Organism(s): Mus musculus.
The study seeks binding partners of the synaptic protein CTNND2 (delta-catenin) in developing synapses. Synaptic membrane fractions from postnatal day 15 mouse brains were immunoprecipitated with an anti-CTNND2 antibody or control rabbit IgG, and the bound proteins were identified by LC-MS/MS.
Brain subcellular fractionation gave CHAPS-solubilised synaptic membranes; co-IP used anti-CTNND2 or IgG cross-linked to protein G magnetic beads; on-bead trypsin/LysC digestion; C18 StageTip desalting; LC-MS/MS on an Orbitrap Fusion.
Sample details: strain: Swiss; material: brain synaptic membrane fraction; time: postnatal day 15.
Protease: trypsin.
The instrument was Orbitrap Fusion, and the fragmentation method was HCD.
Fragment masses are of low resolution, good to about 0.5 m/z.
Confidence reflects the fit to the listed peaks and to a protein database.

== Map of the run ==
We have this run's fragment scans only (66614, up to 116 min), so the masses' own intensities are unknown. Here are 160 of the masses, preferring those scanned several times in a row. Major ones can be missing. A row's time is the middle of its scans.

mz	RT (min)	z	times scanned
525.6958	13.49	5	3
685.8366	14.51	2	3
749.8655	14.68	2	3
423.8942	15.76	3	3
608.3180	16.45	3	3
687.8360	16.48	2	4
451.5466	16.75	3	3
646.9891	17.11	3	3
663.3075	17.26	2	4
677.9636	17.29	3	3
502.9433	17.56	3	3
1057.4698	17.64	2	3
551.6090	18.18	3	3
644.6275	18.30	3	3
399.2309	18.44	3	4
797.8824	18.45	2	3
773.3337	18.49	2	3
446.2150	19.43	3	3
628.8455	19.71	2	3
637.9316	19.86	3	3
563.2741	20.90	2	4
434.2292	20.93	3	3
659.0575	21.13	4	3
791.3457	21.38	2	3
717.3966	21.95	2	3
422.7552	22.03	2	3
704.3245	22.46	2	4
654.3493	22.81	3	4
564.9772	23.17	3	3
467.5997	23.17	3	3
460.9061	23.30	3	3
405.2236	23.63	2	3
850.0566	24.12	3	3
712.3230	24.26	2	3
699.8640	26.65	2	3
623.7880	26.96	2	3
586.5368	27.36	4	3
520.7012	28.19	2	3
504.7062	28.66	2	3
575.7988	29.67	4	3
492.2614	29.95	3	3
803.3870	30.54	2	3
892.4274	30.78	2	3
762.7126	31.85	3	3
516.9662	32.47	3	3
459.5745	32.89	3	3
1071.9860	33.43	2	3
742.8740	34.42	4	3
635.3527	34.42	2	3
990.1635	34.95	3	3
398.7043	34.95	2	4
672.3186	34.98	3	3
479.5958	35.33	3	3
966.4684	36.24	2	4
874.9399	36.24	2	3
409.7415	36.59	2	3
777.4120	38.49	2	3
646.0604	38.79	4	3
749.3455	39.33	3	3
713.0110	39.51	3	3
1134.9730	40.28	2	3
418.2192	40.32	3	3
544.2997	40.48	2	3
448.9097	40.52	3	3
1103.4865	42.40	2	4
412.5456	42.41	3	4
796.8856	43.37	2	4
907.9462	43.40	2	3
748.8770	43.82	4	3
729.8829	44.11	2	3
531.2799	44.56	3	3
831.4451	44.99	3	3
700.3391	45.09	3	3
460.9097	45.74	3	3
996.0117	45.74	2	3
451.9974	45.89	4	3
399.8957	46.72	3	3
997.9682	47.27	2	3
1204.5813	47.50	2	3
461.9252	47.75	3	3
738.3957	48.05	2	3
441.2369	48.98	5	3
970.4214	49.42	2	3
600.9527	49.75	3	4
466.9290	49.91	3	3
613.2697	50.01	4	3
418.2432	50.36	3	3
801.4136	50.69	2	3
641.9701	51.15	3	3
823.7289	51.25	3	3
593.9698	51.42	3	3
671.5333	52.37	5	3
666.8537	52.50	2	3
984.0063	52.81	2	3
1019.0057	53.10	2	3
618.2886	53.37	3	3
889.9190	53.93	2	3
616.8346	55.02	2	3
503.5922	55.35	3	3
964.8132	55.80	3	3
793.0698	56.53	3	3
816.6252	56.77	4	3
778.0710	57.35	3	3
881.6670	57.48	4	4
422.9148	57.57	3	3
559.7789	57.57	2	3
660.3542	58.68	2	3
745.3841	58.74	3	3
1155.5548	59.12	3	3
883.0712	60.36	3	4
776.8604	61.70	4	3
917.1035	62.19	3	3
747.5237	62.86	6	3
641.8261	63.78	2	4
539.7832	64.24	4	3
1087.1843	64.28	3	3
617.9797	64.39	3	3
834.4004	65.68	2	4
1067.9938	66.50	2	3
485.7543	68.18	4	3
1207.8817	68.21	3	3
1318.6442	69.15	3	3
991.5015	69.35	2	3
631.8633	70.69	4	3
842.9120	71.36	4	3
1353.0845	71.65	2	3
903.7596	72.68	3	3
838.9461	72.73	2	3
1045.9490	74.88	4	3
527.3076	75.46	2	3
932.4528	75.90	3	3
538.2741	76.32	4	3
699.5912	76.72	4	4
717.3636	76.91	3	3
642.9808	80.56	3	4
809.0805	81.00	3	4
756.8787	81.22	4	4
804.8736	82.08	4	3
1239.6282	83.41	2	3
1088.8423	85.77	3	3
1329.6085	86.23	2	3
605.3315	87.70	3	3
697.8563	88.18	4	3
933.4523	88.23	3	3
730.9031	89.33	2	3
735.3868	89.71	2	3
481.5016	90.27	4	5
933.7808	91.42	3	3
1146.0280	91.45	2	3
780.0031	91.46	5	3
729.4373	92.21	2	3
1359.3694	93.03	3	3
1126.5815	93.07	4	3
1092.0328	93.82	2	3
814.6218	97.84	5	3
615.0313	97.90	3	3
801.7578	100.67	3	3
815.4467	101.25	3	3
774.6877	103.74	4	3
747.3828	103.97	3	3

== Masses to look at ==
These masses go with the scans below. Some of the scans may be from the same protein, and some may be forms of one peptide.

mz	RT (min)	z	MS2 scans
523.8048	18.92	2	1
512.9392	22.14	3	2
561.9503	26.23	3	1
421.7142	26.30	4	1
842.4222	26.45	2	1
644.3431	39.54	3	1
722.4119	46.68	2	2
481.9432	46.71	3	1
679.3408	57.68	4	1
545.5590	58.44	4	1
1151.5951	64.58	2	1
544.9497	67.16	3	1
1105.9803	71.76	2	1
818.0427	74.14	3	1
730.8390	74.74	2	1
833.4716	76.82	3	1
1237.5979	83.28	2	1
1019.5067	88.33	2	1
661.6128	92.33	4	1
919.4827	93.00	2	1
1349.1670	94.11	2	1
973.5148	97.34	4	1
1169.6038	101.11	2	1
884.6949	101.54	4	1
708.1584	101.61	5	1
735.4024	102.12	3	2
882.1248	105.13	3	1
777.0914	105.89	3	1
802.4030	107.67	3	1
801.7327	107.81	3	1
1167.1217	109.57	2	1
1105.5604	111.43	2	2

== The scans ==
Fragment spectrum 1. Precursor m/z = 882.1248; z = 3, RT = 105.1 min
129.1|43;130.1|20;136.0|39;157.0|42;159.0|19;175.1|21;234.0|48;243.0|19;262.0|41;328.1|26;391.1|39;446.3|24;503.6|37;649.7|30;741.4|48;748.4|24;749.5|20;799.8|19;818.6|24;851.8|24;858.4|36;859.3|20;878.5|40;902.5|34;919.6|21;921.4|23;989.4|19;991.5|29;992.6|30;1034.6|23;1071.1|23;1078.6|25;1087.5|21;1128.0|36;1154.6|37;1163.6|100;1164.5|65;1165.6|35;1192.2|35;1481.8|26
Call: NFELFRNIEPTEYIDDLFKLK
Est. probability: 99%
From: Rap guanine nucleotide exchange factor 2 (Rapgef2, Q8CHG7)
Explained peaks:
* 129.1 = y1-H2O
* 136.0 = Imm-Y
* 234.0 = a2
* 243.0 = y2-NH3
* 262.0 = b2
* 391.1 = b3
* 741.4 = y12²⁺
* 818.6 = b13-H2O²⁺
* 878.5 = y7
* 919.6 = y15²⁺
* 921.4 = b7
* 991.5 = y8
* 1034.6 = b8
* 1071.1 = y17²⁺
* 1128.0 = y18²⁺
* 1154.6 = y9
* 1163.6 = b9
* 1164.5 = b9+i
* 1192.2 = y19²⁺
* 1481.8 = y12

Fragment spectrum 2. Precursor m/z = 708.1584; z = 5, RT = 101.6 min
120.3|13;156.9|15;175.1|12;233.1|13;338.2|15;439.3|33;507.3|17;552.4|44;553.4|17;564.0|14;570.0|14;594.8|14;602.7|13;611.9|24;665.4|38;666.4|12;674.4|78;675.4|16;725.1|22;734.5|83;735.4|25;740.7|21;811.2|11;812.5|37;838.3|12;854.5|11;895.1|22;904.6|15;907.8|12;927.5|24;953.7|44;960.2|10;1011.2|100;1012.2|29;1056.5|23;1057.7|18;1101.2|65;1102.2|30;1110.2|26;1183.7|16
Call: GTSERLTMHLVEEHSVVDPTFIEDFLLTYR via the M+2 peak
Est. probability: 99%
From: Rap guanine nucleotide exchange factor 2 (Rapgef2, Q8CHG7)
Explained peaks:
* 175.1 = y1
* 338.2 = y2
* 439.3 = y3
* 507.3 = b9²⁺
* 552.4 = y4
* 553.4 = y4+i
* 564.0 = b10²⁺
* 570.0 = b15³⁺
* 665.4 = y5
* 666.4 = y5+i
* 674.4 = b18³⁺
* 740.7 = b20³⁺
* 811.2 = b14²⁺
* 812.5 = y6
* 854.5 = b15²⁺
* 895.1 = b16-H2O²⁺
* 927.5 = y7
* 953.7 = b17²⁺
* 1011.2 = b18²⁺
* 1056.5 = y8
* 1101.2 = b20-H2O²⁺
* 1110.2 = b20²⁺
* 1183.7 = b21²⁺

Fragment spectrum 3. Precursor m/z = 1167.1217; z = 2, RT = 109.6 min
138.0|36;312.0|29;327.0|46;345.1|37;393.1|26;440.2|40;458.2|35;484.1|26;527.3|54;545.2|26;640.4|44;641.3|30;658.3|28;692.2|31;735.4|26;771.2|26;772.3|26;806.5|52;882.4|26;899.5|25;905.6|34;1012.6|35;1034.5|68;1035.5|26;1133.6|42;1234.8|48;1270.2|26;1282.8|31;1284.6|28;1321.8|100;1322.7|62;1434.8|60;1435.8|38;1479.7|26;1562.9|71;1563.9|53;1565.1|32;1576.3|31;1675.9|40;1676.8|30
Call: ESQISLLQLSTVEVATQLSMR
Est. probability: 99%
From: Rap guanine nucleotide exchange factor 2 (Rapgef2, Q8CHG7)
Explained peaks:
* 345.1 = b3
* 393.1 = y3
* 440.2 = b4-H2O
* 458.2 = b4
* 527.3 = b5-H2O
* 545.2 = b5
* 640.4 = b6-H2O
* 658.3 = b6
* 735.4 = y6
* 806.5 = y7
* 882.4 = b8-NH3
* 899.5 = b8
* 905.6 = y8
* 1012.6 = b9
* 1034.5 = y9
* 1035.5 = y9+i
* 1133.6 = y10
* 1234.8 = y11
* 1282.8 = b12-NH3
* 1321.8 = y12
* 1322.7 = y12+i
* 1434.8 = y13
* 1435.8 = y13+i
* 1562.9 = y14
* 1563.9 = y14+i
* 1675.9 = y15
* 1676.8 = y15+i

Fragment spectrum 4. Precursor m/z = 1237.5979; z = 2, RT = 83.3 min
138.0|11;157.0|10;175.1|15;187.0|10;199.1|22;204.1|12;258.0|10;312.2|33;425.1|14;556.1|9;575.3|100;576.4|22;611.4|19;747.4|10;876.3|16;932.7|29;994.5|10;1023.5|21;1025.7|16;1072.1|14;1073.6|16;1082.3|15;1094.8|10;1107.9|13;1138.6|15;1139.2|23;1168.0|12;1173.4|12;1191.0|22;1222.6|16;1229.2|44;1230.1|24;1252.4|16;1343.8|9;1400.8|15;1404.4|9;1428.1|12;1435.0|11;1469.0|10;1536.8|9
Call: VVLLWVNNHFNDFEGDPAMTR
Est. probability: 99%
From: Rap guanine nucleotide exchange factor 2 (Rapgef2, Q8CHG7)
Explained peaks:
* 157.0 = y1-H2O
* 175.1 = y1
* 199.1 = b2
* 258.0 = y2-H2O
* 312.2 = b3
* 575.3 = y5
* 576.4 = y5+i
* 611.4 = b5
* 747.4 = y7
* 876.3 = y8
* 932.7 = y16²⁺
* 1023.5 = y9
* 1025.7 = y17²⁺ or b18-H2O²⁺
* 1138.6 = y10 or y19²⁺
* 1222.6 = b10
* 1252.4 = y11
* 1536.8 = y13

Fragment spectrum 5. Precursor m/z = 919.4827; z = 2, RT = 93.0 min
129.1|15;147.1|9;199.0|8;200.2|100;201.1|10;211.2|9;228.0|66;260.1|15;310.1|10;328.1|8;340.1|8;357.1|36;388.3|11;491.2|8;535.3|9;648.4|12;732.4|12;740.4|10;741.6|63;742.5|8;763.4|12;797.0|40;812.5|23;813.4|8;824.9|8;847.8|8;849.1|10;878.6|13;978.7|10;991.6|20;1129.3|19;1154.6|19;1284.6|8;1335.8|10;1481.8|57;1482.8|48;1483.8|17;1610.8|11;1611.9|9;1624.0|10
Relative to scan 1, this peptide measures about 806.40 Da lighter. Recurring here: that scan's y7, y8, y9, y12 and y12²⁺. Moved by the same mass: scan 1's b8 to 228.0 (b2 here), b9 to 357.1 (b3 here).
Call: NIEPTEYIDDLFKLK
Est. probability: 99%
From: Rap guanine nucleotide exchange factor 2 (Rapgef2, Q8CHG7)
Explained peaks:
* 129.1 = y1-H2O
* 147.1 = y1
* 200.2 = a2
* 211.2 = b2-NH3
* 228.0 = b2
* 260.1 = y2
* 340.1 = b3-NH3
* 357.1 = b3
* 388.3 = y3
* 535.3 = y4
* 648.4 = y5
* 732.4 = y12-H2O²⁺
* 741.6 = y12²⁺
* 763.4 = y6
* 797.0 = y13-H2O²⁺
* 878.6 = y7
* 991.6 = y8
* 1154.6 = y9
* 1481.8 = y12
* 1482.8 = y12+i
* 1610.8 = y13
* 1611.9 = y13+i

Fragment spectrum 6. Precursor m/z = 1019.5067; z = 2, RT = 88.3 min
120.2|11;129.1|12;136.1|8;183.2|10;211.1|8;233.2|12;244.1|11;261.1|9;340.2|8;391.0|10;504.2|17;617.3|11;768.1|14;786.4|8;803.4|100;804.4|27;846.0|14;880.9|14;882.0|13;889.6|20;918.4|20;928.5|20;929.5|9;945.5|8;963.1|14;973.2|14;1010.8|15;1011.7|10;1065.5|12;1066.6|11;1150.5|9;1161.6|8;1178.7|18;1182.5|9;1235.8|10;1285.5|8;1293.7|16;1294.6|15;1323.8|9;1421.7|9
Call: LFQDLQDLFDPSRNMAK
Est. probability: 99%
From: Rap guanine nucleotide exchange factor 2 (Rapgef2, Q8CHG7)
Explained peaks:
* 120.2 = Imm-F
* 129.1 = y1-H2O
* 233.2 = a2
* 261.1 = b2
* 504.2 = b4
* 617.3 = b5
* 768.1 = y13²⁺
* 786.4 = y7-NH3
* 803.4 = y7
* 804.4 = y7+i
* 889.6 = y15²⁺
* 918.4 = y8
* 945.5 = a8
* 963.1 = y16²⁺
* 1010.8 = parent-H2O²⁺
* 1065.5 = y9
* 1161.6 = y10-NH3
* 1178.7 = y10
* 1293.7 = y11
* 1294.6 = y11+i
* 1421.7 = y12

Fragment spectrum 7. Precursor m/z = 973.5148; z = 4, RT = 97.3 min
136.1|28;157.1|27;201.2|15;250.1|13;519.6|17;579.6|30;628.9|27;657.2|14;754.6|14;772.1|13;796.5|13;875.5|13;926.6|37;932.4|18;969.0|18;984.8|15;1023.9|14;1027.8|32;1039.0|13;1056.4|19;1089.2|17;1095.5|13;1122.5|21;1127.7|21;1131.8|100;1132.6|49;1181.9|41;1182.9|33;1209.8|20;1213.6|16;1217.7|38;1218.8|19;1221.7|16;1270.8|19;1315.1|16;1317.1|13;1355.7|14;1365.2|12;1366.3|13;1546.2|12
Call: EVVIQAIREFAVTATPEQYSLCEVSVTPEGVIKQR via the M+1 peak
Est. probability: 90%
From: Rap guanine nucleotide exchange factor 2 (Rapgef2, Q8CHG7)
Explained peaks:
* 136.1 = Imm-Y
* 157.1 = y1-H2O
* 201.2 = a2
* 628.9 = b11²⁺
* 657.2 = y12²⁺
* 926.6 = y8
* 969.0 = parent-H2O⁴⁺
* 1027.8 = y9
* 1131.8 = y20²⁺
* 1181.9 = y21²⁺
* 1213.6 = y11
* 1217.7 = y22²⁺
* 1221.7 = y33³⁺
* 1355.7 = b12

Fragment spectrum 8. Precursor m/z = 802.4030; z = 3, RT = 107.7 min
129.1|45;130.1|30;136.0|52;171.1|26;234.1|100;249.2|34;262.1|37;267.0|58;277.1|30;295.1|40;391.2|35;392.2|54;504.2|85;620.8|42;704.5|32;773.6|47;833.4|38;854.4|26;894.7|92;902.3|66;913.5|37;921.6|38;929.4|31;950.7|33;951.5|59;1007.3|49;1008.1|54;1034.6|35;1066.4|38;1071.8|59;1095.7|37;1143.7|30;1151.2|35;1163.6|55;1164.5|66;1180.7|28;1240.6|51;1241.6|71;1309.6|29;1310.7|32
Call: NFELFRNIEPTEYIDDLFK via the M+2 peak
Est. probability: 90%
From: Rap guanine nucleotide exchange factor 2 (Rapgef2, Q8CHG7)
Explained peaks:
* 129.1 = y1-H2O
* 136.0 = Imm-Y
* 234.1 = a2
* 262.1 = b2
* 277.1 = y2-NH3
* 391.2 = b3
* 504.2 = b4
* 620.8 = y10²⁺
* 913.5 = y7
* 921.6 = b7
* 950.7 = y15²⁺
* 1007.3 = y16²⁺
* 1034.6 = b8
* 1071.8 = y17²⁺
* 1143.7 = y9
* 1163.6 = b9
* 1240.6 = y10

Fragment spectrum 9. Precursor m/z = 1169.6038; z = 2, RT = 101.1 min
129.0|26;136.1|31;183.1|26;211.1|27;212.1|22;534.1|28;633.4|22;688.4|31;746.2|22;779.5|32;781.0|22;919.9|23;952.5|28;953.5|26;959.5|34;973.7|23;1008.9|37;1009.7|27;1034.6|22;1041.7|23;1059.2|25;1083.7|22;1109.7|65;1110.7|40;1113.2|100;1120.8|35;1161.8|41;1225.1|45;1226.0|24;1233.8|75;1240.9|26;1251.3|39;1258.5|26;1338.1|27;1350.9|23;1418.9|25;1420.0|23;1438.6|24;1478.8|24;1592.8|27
Call: KFEEVINQETFWVASEILR
Est. probability: 90%
From: Rap guanine nucleotide exchange factor 2 (Rapgef2, Q8CHG7)
Explained peaks:
* 534.1 = b4
* 633.4 = b5
* 688.4 = y6
* 746.2 = b6
* 973.7 = y8
* 1120.8 = y9
* 1350.9 = y11
* 1478.8 = y12
* 1592.8 = y13

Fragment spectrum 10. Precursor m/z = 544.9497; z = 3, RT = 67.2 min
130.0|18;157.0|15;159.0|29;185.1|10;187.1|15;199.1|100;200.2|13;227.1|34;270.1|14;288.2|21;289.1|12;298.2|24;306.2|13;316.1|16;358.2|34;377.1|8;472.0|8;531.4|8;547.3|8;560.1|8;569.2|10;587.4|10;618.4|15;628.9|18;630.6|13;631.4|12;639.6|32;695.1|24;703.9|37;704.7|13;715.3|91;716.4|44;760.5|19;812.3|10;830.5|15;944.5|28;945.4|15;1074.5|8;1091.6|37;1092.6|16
Call: LLEWFNDPSLRDK
Est. probability: 99%
From: Rap guanine nucleotide exchange factor 2 (Rapgef2, Q8CHG7)
Explained peaks:
* 159.0 = Imm-W
* 199.1 = a2
* 227.1 = b2
* 358.2 = y6²⁺
* 531.4 = y4
* 618.4 = y5
* 630.6 = y10-H2O²⁺
* 639.6 = y10²⁺
* 695.1 = y11-H2O²⁺
* 703.9 = y11²⁺
* 715.3 = y6
* 716.4 = y6+i
* 760.5 = y12²⁺
* 830.5 = y7
* 944.5 = y8
* 945.4 = y8+i
* 1091.6 = y9
* 1092.6 = y9+i

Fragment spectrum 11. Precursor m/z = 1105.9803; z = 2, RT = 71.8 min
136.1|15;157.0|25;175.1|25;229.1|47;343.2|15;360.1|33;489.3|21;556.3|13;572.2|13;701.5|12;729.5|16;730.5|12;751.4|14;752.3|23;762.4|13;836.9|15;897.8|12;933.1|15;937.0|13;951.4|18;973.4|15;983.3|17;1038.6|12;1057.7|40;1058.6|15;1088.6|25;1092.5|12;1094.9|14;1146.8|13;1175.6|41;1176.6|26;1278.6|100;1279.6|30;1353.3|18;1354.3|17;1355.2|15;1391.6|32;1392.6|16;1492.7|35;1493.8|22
Call: NNMETETLCSDEDAQELLR
Est. probability: 99%
From: Rap guanine nucleotide exchange factor 2 (Rapgef2, Q8CHG7)
Explained peaks:
* 157.0 = y1-H2O
* 175.1 = y1
* 229.1 = b2
* 343.2 = b3-NH3
* 360.1 = b3
* 489.3 = b4
* 572.2 = b5-H2O
* 729.5 = y6
* 973.4 = y8
* 1088.6 = y9
* 1175.6 = y10
* 1176.6 = y10+i
* 1278.6 = y11
* 1279.6 = y11+i
* 1391.6 = y12
* 1392.6 = y12+i
* 1492.7 = y13
* 1493.8 = y13+i

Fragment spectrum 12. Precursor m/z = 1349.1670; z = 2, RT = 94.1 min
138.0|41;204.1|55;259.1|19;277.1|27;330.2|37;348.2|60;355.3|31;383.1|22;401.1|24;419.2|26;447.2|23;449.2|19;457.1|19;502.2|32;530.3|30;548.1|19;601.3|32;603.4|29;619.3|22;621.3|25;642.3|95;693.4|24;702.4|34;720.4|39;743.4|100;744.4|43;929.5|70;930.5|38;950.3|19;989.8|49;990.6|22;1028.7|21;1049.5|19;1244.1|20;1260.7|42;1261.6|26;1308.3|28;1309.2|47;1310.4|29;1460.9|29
Call: EFAVTATPEQYSLCEVSVTPEGVIK
Est. probability: 99%
From: Rap guanine nucleotide exchange factor 2 (Rapgef2, Q8CHG7)
Explained peaks:
* 259.1 = b2-H2O
* 277.1 = b2
* 330.2 = b3-H2O
* 348.2 = b3
* 419.2 = a4
* 447.2 = b4
* 530.3 = b5-H2O
* 548.1 = b5
* 601.3 = b6-H2O
* 619.3 = b6
* 642.3 = y6
* 702.4 = b7-H2O
* 720.4 = b7
* 743.4 = y7
* 744.4 = y7+i
* 929.5 = y9
* 930.5 = y9+i
* 989.8 = y18²⁺
* 1028.7 = y10
* 1260.7 = y12
* 1261.6 = y12+i
* 1460.9 = y14

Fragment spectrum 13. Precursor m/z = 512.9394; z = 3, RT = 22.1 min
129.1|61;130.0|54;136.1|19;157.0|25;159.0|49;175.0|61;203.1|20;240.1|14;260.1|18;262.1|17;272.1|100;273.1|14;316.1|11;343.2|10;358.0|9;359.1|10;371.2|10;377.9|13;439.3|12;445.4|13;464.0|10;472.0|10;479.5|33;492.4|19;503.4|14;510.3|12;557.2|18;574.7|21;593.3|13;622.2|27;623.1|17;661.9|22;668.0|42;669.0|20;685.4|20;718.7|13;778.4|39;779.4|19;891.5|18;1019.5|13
Call: TTWEKLPNKYEK
Est. probability: 99%
From: Rap guanine nucleotide exchange factor 2 (Rapgef2, Q8CHG7)
Explained peaks:
* 129.1 = y1-H2O
* 136.1 = Imm-Y
* 159.0 = Imm-W
* 175.0 = a2
* 203.1 = b2
* 371.2 = b3-H2O or b6-H2O²⁺
* 439.3 = y3
* 479.5 = y11³⁺
* 510.3 = y8²⁺
* 574.7 = y9²⁺
* 668.0 = y10²⁺
* 718.7 = y11²⁺
* 778.4 = y6
* 779.4 = y6+i
* 891.5 = y7
* 1019.5 = y8

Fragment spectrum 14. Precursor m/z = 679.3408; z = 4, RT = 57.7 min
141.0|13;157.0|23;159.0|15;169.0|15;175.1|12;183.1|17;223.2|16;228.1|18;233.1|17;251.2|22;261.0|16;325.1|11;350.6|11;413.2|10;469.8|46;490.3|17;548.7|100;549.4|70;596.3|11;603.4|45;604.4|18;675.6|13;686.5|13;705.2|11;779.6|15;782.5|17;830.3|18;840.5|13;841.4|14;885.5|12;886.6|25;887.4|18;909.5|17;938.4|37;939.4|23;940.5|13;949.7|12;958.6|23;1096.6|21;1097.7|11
Call: HIPAALPVSGTLSSSNPDLLQS(ph)HHR
Est. probability: 35%
Alternative assignments: HIPAALPVSGTLSSS(ph)NPDLLQSHHR (prob. 20%); HIPAALPVSGTLSS(ph)SNPDLLQSHHR (prob. 15%); HIPAALPVSGTLS(ph)SSNPDLLQSHHR (prob. 5%); none of these (prob. 25%)
Same sequence; the site is what is uncertain.
From: Rap guanine nucleotide exchange factor 2 (Rapgef2, Q8CHG7)
Explained peaks (first sequence):
* 157.0 = y1-H2O or y2²⁺
* 175.1 = y1
* 223.2 = a2
* 233.1 = b2-H2O
* 251.2 = b2
* 490.3 = b5
* 603.4 = b6
* 604.4 = b6+i
* 779.6 = y13²⁺
* 886.6 = b9 or y15²⁺
* 909.5 = y17-H3PO4²⁺
* 949.7 = y17-H2O²⁺
* 958.6 = y17²⁺

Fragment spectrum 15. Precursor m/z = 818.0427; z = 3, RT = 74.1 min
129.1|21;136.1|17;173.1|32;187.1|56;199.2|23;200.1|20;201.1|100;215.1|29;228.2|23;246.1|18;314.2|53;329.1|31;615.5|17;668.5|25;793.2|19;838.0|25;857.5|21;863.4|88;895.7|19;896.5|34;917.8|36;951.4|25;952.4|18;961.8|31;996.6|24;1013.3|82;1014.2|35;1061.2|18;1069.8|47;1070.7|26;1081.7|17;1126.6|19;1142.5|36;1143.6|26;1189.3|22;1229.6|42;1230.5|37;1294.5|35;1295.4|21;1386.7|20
Call: AEILCMGNSFGVSPTMDKEYMK via the M+1 peak
Est. probability: 80%
Alternative assignments: AEILCMGN(deam)SFGVSPTMDKEYMK (prob. 5%)
The 1 Da shift has two readings: isotope or deamidation.
From: Rap guanine nucleotide exchange factor 2 (Rapgef2, Q8CHG7)
Explained peaks (first sequence):
* 129.1 = y1-H2O
* 136.1 = Imm-Y
* 173.1 = a2
* 201.1 = b2
* 314.2 = b3
* 615.5 = y10²⁺
* 895.7 = y16²⁺
* 961.8 = y17²⁺
* 1013.3 = y18²⁺
* 1069.8 = y19²⁺
* 1142.5 = y9
* 1143.6 = y9+i
* 1229.6 = y10
* 1230.5 = y10+i

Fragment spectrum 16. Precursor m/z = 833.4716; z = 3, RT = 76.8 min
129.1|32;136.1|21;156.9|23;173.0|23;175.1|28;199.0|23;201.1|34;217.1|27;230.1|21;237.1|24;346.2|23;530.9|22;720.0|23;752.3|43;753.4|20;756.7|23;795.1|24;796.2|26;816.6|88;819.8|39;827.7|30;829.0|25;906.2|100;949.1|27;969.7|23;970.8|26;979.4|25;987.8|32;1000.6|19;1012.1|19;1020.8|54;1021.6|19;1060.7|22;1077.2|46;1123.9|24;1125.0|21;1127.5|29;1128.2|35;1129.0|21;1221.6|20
Call: LMTLTKPSREAPLPFILLGGSEK
Est. probability: 90%
From: Rap guanine nucleotide exchange factor 2 (Rapgef2, Q8CHG7)
Explained peaks:
* 129.1 = y1-H2O
* 217.1 = a2
* 346.2 = b3
* 530.9 = y10²⁺
* 720.0 = b13²⁺
* 752.3 = y21³⁺
* 796.2 = y22³⁺
* 816.6 = y8
* 827.7 = parent-H2O³⁺
* 906.2 = y17²⁺
* 1000.6 = a9
* 1020.8 = y19²⁺
* 1060.7 = y10
* 1077.2 = y20²⁺
* 1127.5 = y21²⁺

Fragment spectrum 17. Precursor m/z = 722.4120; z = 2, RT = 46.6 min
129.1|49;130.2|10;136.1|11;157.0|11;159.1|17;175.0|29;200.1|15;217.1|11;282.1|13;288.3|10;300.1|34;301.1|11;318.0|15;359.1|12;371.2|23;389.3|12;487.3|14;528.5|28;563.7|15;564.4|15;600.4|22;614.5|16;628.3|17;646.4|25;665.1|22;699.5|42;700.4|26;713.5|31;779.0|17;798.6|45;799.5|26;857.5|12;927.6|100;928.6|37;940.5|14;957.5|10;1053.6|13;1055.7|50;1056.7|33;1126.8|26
Call: DTTAKEVVIQAIR
Est. probability: 99%
From: Rap guanine nucleotide exchange factor 2 (Rapgef2, Q8CHG7)
Explained peaks:
* 157.0 = y1-H2O
* 175.0 = y1
* 200.1 = b2-NH3
* 217.1 = b2
* 288.3 = y2
* 300.1 = b3-H2O
* 359.1 = y3
* 371.2 = b4-H2O
* 389.3 = b4
* 487.3 = y4
* 528.5 = y9²⁺
* 600.4 = y5
* 614.5 = y11²⁺
* 628.3 = b6-H2O
* 646.4 = b6
* 665.1 = y12²⁺
* 699.5 = y6
* 713.5 = parent-H2O²⁺
* 798.6 = y7
* 799.5 = y7+i
* 927.6 = y8
* 928.6 = y8+i
* 940.5 = b9-NH3
* 957.5 = b9
* 1055.7 = y9
* 1056.7 = y9+i
* 1126.8 = y10

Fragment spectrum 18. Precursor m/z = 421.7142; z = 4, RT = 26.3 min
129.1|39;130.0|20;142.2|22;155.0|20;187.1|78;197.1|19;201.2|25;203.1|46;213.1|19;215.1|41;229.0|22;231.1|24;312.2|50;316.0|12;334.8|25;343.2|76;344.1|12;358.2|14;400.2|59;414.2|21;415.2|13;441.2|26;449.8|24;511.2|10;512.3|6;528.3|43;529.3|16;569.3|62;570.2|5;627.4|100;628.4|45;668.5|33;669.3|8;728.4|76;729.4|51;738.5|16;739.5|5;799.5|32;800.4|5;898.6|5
Call: VEEEGEIVMVKEHR
Est. probability: 99%
From: Rap guanine nucleotide exchange factor 2 (Rapgef2, Q8CHG7)
Explained peaks:
* 201.2 = a2
* 229.0 = b2
* 312.2 = y2
* 334.8 = y5²⁺
* 358.2 = b3
* 400.2 = y6²⁺ or y10³⁺
* 441.2 = y3
* 449.8 = y7²⁺
* 569.3 = y4
* 570.2 = y4+i
* 668.5 = y5
* 669.3 = y5+i
* 728.4 = y12²⁺
* 799.5 = y6
* 800.4 = y6+i
* 898.6 = y7

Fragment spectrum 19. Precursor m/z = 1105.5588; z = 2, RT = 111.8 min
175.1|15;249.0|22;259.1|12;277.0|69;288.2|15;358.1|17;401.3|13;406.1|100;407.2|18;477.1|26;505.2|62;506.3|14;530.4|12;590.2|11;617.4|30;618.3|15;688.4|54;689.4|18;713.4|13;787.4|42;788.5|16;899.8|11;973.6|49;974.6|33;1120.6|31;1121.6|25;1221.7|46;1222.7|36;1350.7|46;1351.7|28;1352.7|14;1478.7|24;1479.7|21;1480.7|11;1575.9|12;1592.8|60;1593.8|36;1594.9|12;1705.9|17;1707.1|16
Compared with scan 9, the neutral mass is about 128.09 Da lighter. The peaks in common include scan 9's y6, y8, y9, y11, y12 and y13. Moved by the same mass: scan 9's b4 to 406.1 (b3 here), b5 to 505.2 (b4 here), b6 to 618.3 (b5 here).
Call: FEEVINQETFWVASEILR
Est. probability: 99%
From: Rap guanine nucleotide exchange factor 2 (Rapgef2, Q8CHG7)
Explained peaks:
* 175.1 = y1
* 249.0 = a2
* 259.1 = b2-H2O
* 277.0 = b2
* 288.2 = y2
* 401.3 = y3
* 406.1 = b3
* 407.2 = b3+i
* 477.1 = a4
* 505.2 = b4
* 506.3 = b4+i
* 530.4 = y4
* 590.2 = a5
* 617.4 = y5
* 618.3 = b5
* 688.4 = y6
* 689.4 = y6+i
* 787.4 = y7
* 788.5 = y7+i
* 973.6 = y8
* 974.6 = y8+i
* 1120.6 = y9
* 1121.6 = y9+i
* 1221.7 = y10
* 1222.7 = y10+i
* 1350.7 = y11
* 1351.7 = y11+i
* 1478.7 = y12
* 1479.7 = y12+i
* 1575.9 = b13-H2O or y13-NH3
* 1592.8 = y13
* 1705.9 = y14
* 1707.1 = y14+i

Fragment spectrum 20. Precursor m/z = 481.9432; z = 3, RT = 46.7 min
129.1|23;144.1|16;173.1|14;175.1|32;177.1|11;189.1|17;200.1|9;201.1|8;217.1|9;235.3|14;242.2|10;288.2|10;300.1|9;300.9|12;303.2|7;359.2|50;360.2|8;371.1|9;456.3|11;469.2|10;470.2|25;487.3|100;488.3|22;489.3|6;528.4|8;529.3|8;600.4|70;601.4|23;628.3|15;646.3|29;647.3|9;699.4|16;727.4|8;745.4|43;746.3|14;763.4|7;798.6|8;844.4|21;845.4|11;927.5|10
The same neutral mass as scan 17, in a different charge state and at about the same time. Shared peaks include that scan's y2, y3, y4, y5, y6, y7, y8 and y9²⁺.
Call: DTTAKEVVIQAIR
Est. probability: 99%
From: Rap guanine nucleotide exchange factor 2 (Rapgef2, Q8CHG7)
Explained peaks:
* 175.1 = y1
* 189.1 = a2
* 217.1 = b2
* 288.2 = y2
* 300.1 = b3-H2O
* 300.9 = y5²⁺
* 359.2 = y3
* 360.2 = y3+i
* 371.1 = b4-H2O
* 469.2 = y4-H2O
* 470.2 = y4-NH3 or b9-H2O²⁺
* 487.3 = y4
* 488.3 = y4+i
* 528.4 = y9²⁺
* 600.4 = y5
* 601.4 = y5+i
* 628.3 = b6-H2O
* 646.3 = b6
* 647.3 = b6+i
* 699.4 = y6
* 727.4 = b7-H2O
* 745.4 = b7
* 746.3 = b7+i
* 798.6 = y7
* 844.4 = b8
* 845.4 = b8+i
* 927.5 = y8

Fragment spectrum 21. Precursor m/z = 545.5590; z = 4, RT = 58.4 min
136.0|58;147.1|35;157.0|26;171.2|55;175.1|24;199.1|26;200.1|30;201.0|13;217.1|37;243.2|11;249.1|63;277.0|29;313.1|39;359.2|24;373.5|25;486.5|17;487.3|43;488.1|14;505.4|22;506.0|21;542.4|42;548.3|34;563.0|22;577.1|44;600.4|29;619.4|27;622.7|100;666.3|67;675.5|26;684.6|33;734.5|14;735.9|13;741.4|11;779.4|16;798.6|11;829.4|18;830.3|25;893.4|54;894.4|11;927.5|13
Against scan 17, this peptide measures about 735.40 Da heavier. Shared peaks include scan 17's y1, y3, y4, y5, y7 and y8.
Call: YIMISKDTTAKEVVIQAIR
Est. probability: 99%
From: Rap guanine nucleotide exchange factor 2 (Rapgef2, Q8CHG7)
Explained peaks:
* 136.0 = Imm-Y
* 157.0 = y1-H2O
* 175.1 = y1
* 249.1 = a2
* 277.0 = b2
* 359.2 = y3
* 487.3 = y4
* 488.1 = y4+i
* 563.0 = b10²⁺
* 600.4 = y5
* 798.6 = y7
* 830.3 = y15²⁺
* 927.5 = y8

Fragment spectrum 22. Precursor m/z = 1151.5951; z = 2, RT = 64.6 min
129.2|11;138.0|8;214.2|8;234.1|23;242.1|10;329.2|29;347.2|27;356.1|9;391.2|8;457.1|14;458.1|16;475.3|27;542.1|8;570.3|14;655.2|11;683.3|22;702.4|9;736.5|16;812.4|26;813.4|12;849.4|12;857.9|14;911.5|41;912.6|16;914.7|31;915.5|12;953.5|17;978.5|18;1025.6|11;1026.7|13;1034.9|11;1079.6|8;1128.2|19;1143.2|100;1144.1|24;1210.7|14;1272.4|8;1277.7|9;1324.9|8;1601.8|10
Call: RGDQILEVNGQNFENIQLSK
Est. probability: 99%
From: Rap guanine nucleotide exchange factor 2 (Rapgef2, Q8CHG7)
Explained peaks:
* 129.2 = a1 or y1-H2O
* 214.2 = b2
* 234.1 = y2
* 329.2 = b3 or y3-H2O
* 347.2 = y3
* 457.1 = b4
* 458.1 = y4-NH3
* 475.3 = y4
* 570.3 = b5
* 683.3 = b6
* 702.4 = y6
* 736.5 = b13²⁺
* 812.4 = b7
* 857.9 = b15²⁺ or y15-H2O²⁺
* 911.5 = b8
* 912.6 = b8+i
* 914.7 = b16²⁺ or y16-H2O²⁺
* 978.5 = y8
* 1025.6 = b9
* 1210.7 = b11
* 1277.7 = y11
* 1601.8 = y14-H2O

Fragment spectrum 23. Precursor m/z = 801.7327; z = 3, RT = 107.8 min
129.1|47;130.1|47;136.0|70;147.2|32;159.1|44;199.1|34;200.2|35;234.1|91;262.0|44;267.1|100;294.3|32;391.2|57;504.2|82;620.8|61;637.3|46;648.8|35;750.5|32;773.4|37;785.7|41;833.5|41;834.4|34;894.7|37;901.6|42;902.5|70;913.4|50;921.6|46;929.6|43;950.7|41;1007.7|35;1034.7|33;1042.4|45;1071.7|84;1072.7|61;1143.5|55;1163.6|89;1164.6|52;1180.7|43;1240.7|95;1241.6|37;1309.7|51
Relative to scan 1, this peptide measures about 241.18 Da lighter. Shared peaks include scan 1's b2, b3, b7, b8 and b9. Moved by the same mass, divided by the ion's charge: scan 1's y7 to 637.3 (y5 here), y8 to 750.5 (y6 here), y9 to 913.4 (y7 here), y12 to 1240.7 (y10 here), y12²⁺ to 620.8 (y10²⁺ here).
Call: NFELFRNIEPTEYIDDLFK
Est. probability: 99%
From: Rap guanine nucleotide exchange factor 2 (Rapgef2, Q8CHG7)
Explained peaks:
* 129.1 = y1-H2O
* 136.0 = Imm-Y
* 147.2 = y1
* 234.1 = a2
* 262.0 = b2
* 294.3 = y2
* 391.2 = b3
* 504.2 = b4
* 620.8 = y10²⁺
* 637.3 = y5
* 750.5 = y6
* 913.4 = y7
* 921.6 = b7
* 950.7 = y15²⁺
* 1034.7 = b8
* 1042.4 = y8
* 1071.7 = y17²⁺
* 1143.5 = y9
* 1163.6 = b9
* 1164.6 = b9+i
* 1240.7 = y10
* 1241.6 = y10+i

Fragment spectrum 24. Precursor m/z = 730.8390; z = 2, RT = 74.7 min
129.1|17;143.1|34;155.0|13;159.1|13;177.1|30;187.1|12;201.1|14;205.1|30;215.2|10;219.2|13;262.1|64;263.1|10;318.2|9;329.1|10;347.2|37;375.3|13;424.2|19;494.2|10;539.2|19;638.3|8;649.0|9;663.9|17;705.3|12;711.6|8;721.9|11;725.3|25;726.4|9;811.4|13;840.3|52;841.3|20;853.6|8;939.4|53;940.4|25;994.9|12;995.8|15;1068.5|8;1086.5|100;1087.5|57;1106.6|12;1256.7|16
Call: GFGIFVDSVDSCSK
Est. probability: 99%
From: Rap guanine nucleotide exchange factor 2 (Rapgef2, Q8CHG7)
Explained peaks:
* 129.1 = y1-H2O
* 177.1 = a2
* 187.1 = b2-H2O
* 205.1 = b2
* 262.1 = b3
* 347.2 = a4
* 375.3 = b4
* 424.2 = y4
* 494.2 = a5
* 539.2 = y5
* 638.3 = y6
* 721.9 = parent-H2O²⁺
* 725.3 = y7
* 726.4 = y7+i
* 840.3 = y8
* 841.3 = y8+i
* 939.4 = y9
* 940.4 = y9+i
* 1068.5 = y10-H2O
* 1086.5 = y10
* 1087.5 = y10+i
* 1256.7 = y12

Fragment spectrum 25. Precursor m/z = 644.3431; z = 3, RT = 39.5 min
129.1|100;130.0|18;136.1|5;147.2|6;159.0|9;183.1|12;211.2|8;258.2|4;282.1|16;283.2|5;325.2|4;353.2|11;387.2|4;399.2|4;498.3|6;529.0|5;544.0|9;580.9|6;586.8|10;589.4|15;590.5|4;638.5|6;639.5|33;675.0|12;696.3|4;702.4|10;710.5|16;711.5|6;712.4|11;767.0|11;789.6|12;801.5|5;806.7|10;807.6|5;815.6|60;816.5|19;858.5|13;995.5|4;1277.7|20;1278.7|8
Call: (ac)-MKPLAAPANHGVLGQQEK
Est. probability: 98%
From: Rap guanine nucleotide exchange factor 2 (Rapgef2, Q8CHG7)
Explained peaks:
* 129.1 = y1-H2O
* 147.2 = y1
* 258.2 = y2-H2O
* 387.2 = y3-NH3
* 399.2 = b3
* 498.3 = y9²⁺
* 544.0 = y16³⁺
* 586.8 = y17³⁺
* 589.4 = y5
* 590.5 = y5+i
* 638.5 = parent-H2O³⁺
* 639.5 = y12²⁺
* 675.0 = y13²⁺
* 702.4 = y6
* 710.5 = y14²⁺
* 767.0 = y15²⁺
* 801.5 = y7
* 806.7 = y16-H2O²⁺
* 815.6 = y16²⁺
* 858.5 = y8
* 995.5 = y9
* 1277.7 = y12
* 1278.7 = y12+i

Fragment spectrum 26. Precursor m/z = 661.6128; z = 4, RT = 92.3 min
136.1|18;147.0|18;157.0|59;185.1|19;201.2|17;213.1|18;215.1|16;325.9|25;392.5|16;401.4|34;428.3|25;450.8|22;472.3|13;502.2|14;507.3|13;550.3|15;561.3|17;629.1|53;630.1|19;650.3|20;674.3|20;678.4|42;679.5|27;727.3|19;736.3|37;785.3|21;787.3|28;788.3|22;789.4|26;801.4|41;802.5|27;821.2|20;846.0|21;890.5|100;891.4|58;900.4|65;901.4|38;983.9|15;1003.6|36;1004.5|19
Call: ASRYSIPDLAVDVEQVIGLEKVNK
Est. probability: 90%
From: Rap guanine nucleotide exchange factor 2 (Rapgef2, Q8CHG7)
Explained peaks:
* 136.1 = Imm-Y
* 147.0 = y1
* 450.8 = y8²⁺
* 502.2 = b9²⁺
* 629.1 = y11²⁺
* 650.3 = a6 or y18-H2O³⁺
* 678.4 = b6 or y12²⁺
* 736.3 = y13²⁺
* 785.3 = y14²⁺
* 787.3 = y7
* 821.2 = y15²⁺
* 890.5 = b8
* 891.4 = b8+i
* 900.4 = y8
* 901.4 = y8+i
* 983.9 = y18²⁺
* 1003.6 = b9
* 1004.5 = b9+i

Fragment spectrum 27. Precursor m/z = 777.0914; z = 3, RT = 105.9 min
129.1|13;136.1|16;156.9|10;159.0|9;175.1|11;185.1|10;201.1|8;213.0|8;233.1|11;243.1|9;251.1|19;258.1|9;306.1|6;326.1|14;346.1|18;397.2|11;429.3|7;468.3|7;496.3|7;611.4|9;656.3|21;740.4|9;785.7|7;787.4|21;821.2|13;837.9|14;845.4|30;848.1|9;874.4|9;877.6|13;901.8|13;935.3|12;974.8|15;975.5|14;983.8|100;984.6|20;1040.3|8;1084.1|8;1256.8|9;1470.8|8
Relative to scan 26, the neutral mass is about 314.17 Da lighter. Shared peaks include that scan's y7, y14²⁺, y15²⁺ and y18²⁺.
Call: YSIPDLAVDVEQVIGLEKVNK
Est. probability: 99%
From: Rap guanine nucleotide exchange factor 2 (Rapgef2, Q8CHG7)
Explained peaks:
* 129.1 = y1-H2O
* 136.1 = Imm-Y
* 233.1 = b2-H2O
* 243.1 = y2-H2O
* 251.1 = b2
* 346.1 = b3-H2O
* 656.3 = y18³⁺
* 785.7 = y14²⁺
* 787.4 = y7
* 821.2 = y15²⁺
* 848.1 = b16-H2O²⁺
* 877.6 = y16²⁺
* 935.3 = y17²⁺
* 983.8 = y18²⁺
* 1040.3 = y19²⁺
* 1084.1 = y20²⁺
* 1256.8 = y11
* 1470.8 = y13

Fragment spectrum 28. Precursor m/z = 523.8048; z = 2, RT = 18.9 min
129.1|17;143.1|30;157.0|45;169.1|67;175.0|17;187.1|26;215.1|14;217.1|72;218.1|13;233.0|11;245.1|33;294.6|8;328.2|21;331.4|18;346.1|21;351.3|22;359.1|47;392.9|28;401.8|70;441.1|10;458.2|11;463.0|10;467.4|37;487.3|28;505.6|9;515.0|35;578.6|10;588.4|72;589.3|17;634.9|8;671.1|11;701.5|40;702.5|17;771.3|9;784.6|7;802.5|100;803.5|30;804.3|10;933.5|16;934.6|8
Compared with scan 16, the neutral mass is about 1451.80 Da lighter. Shared peaks include that scan's b3. Shifted by that mass, divided by the ion's charge: that scan's y19²⁺ to 294.6 (y5²⁺ here), y20²⁺ to 351.3 (y6²⁺ here), y21²⁺ to 401.8 (y7²⁺ here).
Call: LMTLTKPSR
Est. probability: 99%
From: Rap guanine nucleotide exchange factor 2 (Rapgef2, Q8CHG7)
Explained peaks:
* 175.0 = y1
* 217.1 = a2
* 245.1 = b2
* 294.6 = y5²⁺
* 328.2 = b3-H2O
* 346.1 = b3
* 351.3 = y6²⁺
* 359.1 = y3
* 401.8 = y7²⁺
* 458.2 = y8-H2O²⁺
* 467.4 = y8²⁺
* 487.3 = y4
* 515.0 = parent-H2O²⁺
* 588.4 = y5
* 589.3 = y5+i
* 701.5 = y6
* 702.5 = y6+i
* 784.6 = y7-H2O
* 802.5 = y7
* 803.5 = y7+i
* 933.5 = y8
* 934.6 = y8+i

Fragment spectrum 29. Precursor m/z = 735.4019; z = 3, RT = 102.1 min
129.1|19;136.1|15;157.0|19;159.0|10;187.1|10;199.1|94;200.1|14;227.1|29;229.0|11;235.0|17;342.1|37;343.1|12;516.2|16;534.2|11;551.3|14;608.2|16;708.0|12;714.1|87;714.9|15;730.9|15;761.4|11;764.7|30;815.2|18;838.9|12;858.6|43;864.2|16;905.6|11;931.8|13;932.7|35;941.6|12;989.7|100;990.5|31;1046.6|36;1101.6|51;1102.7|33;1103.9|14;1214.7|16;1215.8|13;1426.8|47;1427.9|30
Call: ILDFSTTPDLPDQVLRVFK
Est. probability: 99%
From: Rap guanine nucleotide exchange factor 2 (Rapgef2, Q8CHG7)
Explained peaks:
* 129.1 = y1-H2O
* 199.1 = a2
* 227.1 = b2
* 342.1 = b3
* 551.3 = y9²⁺
* 608.2 = y10²⁺
* 714.1 = y12²⁺
* 761.4 = y6
* 764.7 = y13²⁺
* 815.2 = y14²⁺
* 858.6 = y15²⁺
* 931.8 = y16²⁺
* 989.7 = y17²⁺
* 1101.6 = y9
* 1102.7 = y9+i
* 1214.7 = y10
* 1215.8 = y10+i
* 1426.8 = y12
* 1427.9 = y12+i

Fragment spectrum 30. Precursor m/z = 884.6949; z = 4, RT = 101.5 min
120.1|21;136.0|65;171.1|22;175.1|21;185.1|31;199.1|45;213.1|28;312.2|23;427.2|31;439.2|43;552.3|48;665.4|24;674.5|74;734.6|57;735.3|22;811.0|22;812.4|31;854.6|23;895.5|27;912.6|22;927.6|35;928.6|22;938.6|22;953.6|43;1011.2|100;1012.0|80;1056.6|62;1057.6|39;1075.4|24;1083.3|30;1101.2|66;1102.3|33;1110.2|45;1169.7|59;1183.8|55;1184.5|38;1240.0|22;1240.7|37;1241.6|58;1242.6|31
Call: GTSERLTMHLVEEHSVVDPTFIEDFLLTYR via the M+1 peak
Est. probability: 90%
From: Rap guanine nucleotide exchange factor 2 (Rapgef2, Q8CHG7)
Explained peaks:
* 120.1 = Imm-F
* 136.0 = Imm-Y
* 175.1 = y1
* 439.2 = y3
* 552.3 = y4
* 665.4 = y5
* 674.5 = b18³⁺
* 811.0 = b14²⁺
* 812.4 = y6
* 854.6 = b15²⁺
* 927.6 = y7
* 928.6 = y7+i
* 953.6 = b17²⁺
* 1011.2 = b18²⁺
* 1056.6 = y8
* 1057.6 = y8+i
* 1101.2 = b20-H2O²⁺
* 1110.2 = b20²⁺
* 1169.7 = y9
* 1183.8 = b21²⁺
* 1240.0 = b22²⁺

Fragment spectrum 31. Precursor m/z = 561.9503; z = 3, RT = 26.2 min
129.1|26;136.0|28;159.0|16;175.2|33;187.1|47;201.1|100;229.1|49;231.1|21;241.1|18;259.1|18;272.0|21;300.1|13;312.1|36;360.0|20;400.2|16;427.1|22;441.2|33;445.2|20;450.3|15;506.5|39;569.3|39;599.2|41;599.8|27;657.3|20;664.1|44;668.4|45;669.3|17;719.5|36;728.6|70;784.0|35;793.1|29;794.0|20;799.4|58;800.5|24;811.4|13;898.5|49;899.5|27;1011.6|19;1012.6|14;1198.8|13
The same neutral mass as scan 18, in a different charge state and at about the same time. Recurring here: scan 18's b2, y2, y3, y4, y5, y6, y7 and y12²⁺.
Call: VEEEGEIVMVKEHR
Est. probability: 99%
From: Rap guanine nucleotide exchange factor 2 (Rapgef2, Q8CHG7)
Explained peaks:
* 175.2 = y1
* 201.1 = a2
* 229.1 = b2
* 312.1 = y2
* 400.2 = y6²⁺ or y10³⁺
* 441.2 = y3
* 506.5 = y8²⁺
* 569.3 = y4
* 599.2 = y10²⁺
* 664.1 = y11²⁺
* 668.4 = y5
* 669.3 = y5+i
* 719.5 = y12-H2O²⁺
* 728.6 = y12²⁺
* 784.0 = y13-H2O²⁺
* 793.1 = y13²⁺
* 799.4 = y6
* 800.5 = y6+i
* 898.5 = y7
* 899.5 = y7+i
* 1011.6 = y8
* 1012.6 = y8+i

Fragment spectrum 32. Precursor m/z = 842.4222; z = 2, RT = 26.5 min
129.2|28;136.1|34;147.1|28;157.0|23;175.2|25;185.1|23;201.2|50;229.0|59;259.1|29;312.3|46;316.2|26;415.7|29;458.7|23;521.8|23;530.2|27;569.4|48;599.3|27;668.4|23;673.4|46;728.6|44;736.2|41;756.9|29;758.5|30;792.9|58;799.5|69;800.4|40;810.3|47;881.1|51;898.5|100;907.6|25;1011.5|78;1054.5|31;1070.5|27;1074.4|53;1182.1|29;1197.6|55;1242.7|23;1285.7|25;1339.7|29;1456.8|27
The same neutral mass as scan 31, in a different charge state and at about the same time. Shared peaks include scan 31's y4, y5, y6, y7, y8, y10²⁺, y12²⁺ and y13²⁺.
Call: VEEEGEIVMVKEHR
Est. probability: 99%
From: Rap guanine nucleotide exchange factor 2 (Rapgef2, Q8CHG7)
Explained peaks:
* 157.0 = y1-H2O
* 175.2 = y1
* 201.2 = a2
* 229.0 = b2
* 312.3 = y2
* 569.4 = y4
* 599.3 = y10²⁺
* 668.4 = y5
* 673.4 = b6
* 728.6 = y12²⁺
* 792.9 = y13²⁺
* 799.5 = y6
* 800.4 = y6+i
* 898.5 = y7
* 1011.5 = y8
* 1197.6 = y10

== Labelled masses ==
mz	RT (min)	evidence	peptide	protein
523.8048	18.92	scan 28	LMTLTKPSR	Rapgef2
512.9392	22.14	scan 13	TTWEKLPNKYEK	Rapgef2
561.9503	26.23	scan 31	VEEEGEIVMVKEHR	Rapgef2
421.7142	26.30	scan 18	VEEEGEIVMVKEHR	Rapgef2
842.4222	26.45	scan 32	VEEEGEIVMVKEHR	Rapgef2
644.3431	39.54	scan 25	(ac)-MKPLAAPANHGVLGQQEK	Rapgef2
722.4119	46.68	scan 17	DTTAKEVVIQAIR	Rapgef2
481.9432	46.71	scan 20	DTTAKEVVIQAIR	Rapgef2
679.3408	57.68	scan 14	HIPAALPVSGTLSSSNPDLLQS(ph)HHR (site uncertain)	Rapgef2
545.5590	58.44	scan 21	YIMISKDTTAKEVVIQAIR	Rapgef2
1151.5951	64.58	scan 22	RGDQILEVNGQNFENIQLSK	Rapgef2
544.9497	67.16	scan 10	LLEWFNDPSLRDK	Rapgef2
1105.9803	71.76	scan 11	NNMETETLCSDEDAQELLR	Rapgef2
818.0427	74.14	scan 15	AEILCMGNSFGVSPTMDKEYMK via the M+1 peak (uncertain)	Rapgef2
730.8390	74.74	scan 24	GFGIFVDSVDSCSK	Rapgef2
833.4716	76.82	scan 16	LMTLTKPSREAPLPFILLGGSEK	Rapgef2
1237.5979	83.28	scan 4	VVLLWVNNHFNDFEGDPAMTR	Rapgef2
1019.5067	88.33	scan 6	LFQDLQDLFDPSRNMAK	Rapgef2
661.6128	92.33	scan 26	ASRYSIPDLAVDVEQVIGLEKVNK	Rapgef2
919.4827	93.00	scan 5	NIEPTEYIDDLFKLK	Rapgef2
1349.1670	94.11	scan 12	EFAVTATPEQYSLCEVSVTPEGVIK	Rapgef2
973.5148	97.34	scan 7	EVVIQAIREFAVTATPEQYSLCEVSVTPEGVIKQR via the M+1 peak	Rapgef2
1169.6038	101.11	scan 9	KFEEVINQETFWVASEILR	Rapgef2
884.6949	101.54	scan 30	GTSERLTMHLVEEHSVVDPTFIEDFLLTYR via the M+1 peak	Rapgef2
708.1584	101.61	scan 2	GTSERLTMHLVEEHSVVDPTFIEDFLLTYR via the M+2 peak	Rapgef2
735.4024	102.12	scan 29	ILDFSTTPDLPDQVLRVFK	Rapgef2
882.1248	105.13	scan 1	NFELFRNIEPTEYIDDLFKLK	Rapgef2
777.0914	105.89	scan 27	YSIPDLAVDVEQVIGLEKVNK	Rapgef2
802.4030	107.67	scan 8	NFELFRNIEPTEYIDDLFK via the M+2 peak	Rapgef2
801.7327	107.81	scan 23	NFELFRNIEPTEYIDDLFK	Rapgef2
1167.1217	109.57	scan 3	ESQISLLQLSTVEVATQLSMR	Rapgef2
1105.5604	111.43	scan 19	FEEVINQETFWVASEILR	Rapgef2

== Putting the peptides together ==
- Scans 1, 2, 3, 4, 5, 6, 7, 8, 9, 10, 11, 12, 13, 14, 15, 16, 17, 18, 19, 20, 21, 22, 23, 24, 25, 26, 27, 28, 29, 30, 31 and 32: 27 peptides of Rap guanine nucleotide exchange factor 2 (Rapgef2, Q8CHG7). These scans cover residues 1-18, 190-211, 245-258, 274-303, 316-328, 332-352, 385-421, 429-448, 497-520, 571-614, 621-666, 689-749, 759-777 and 824-852 of its 1496 residues.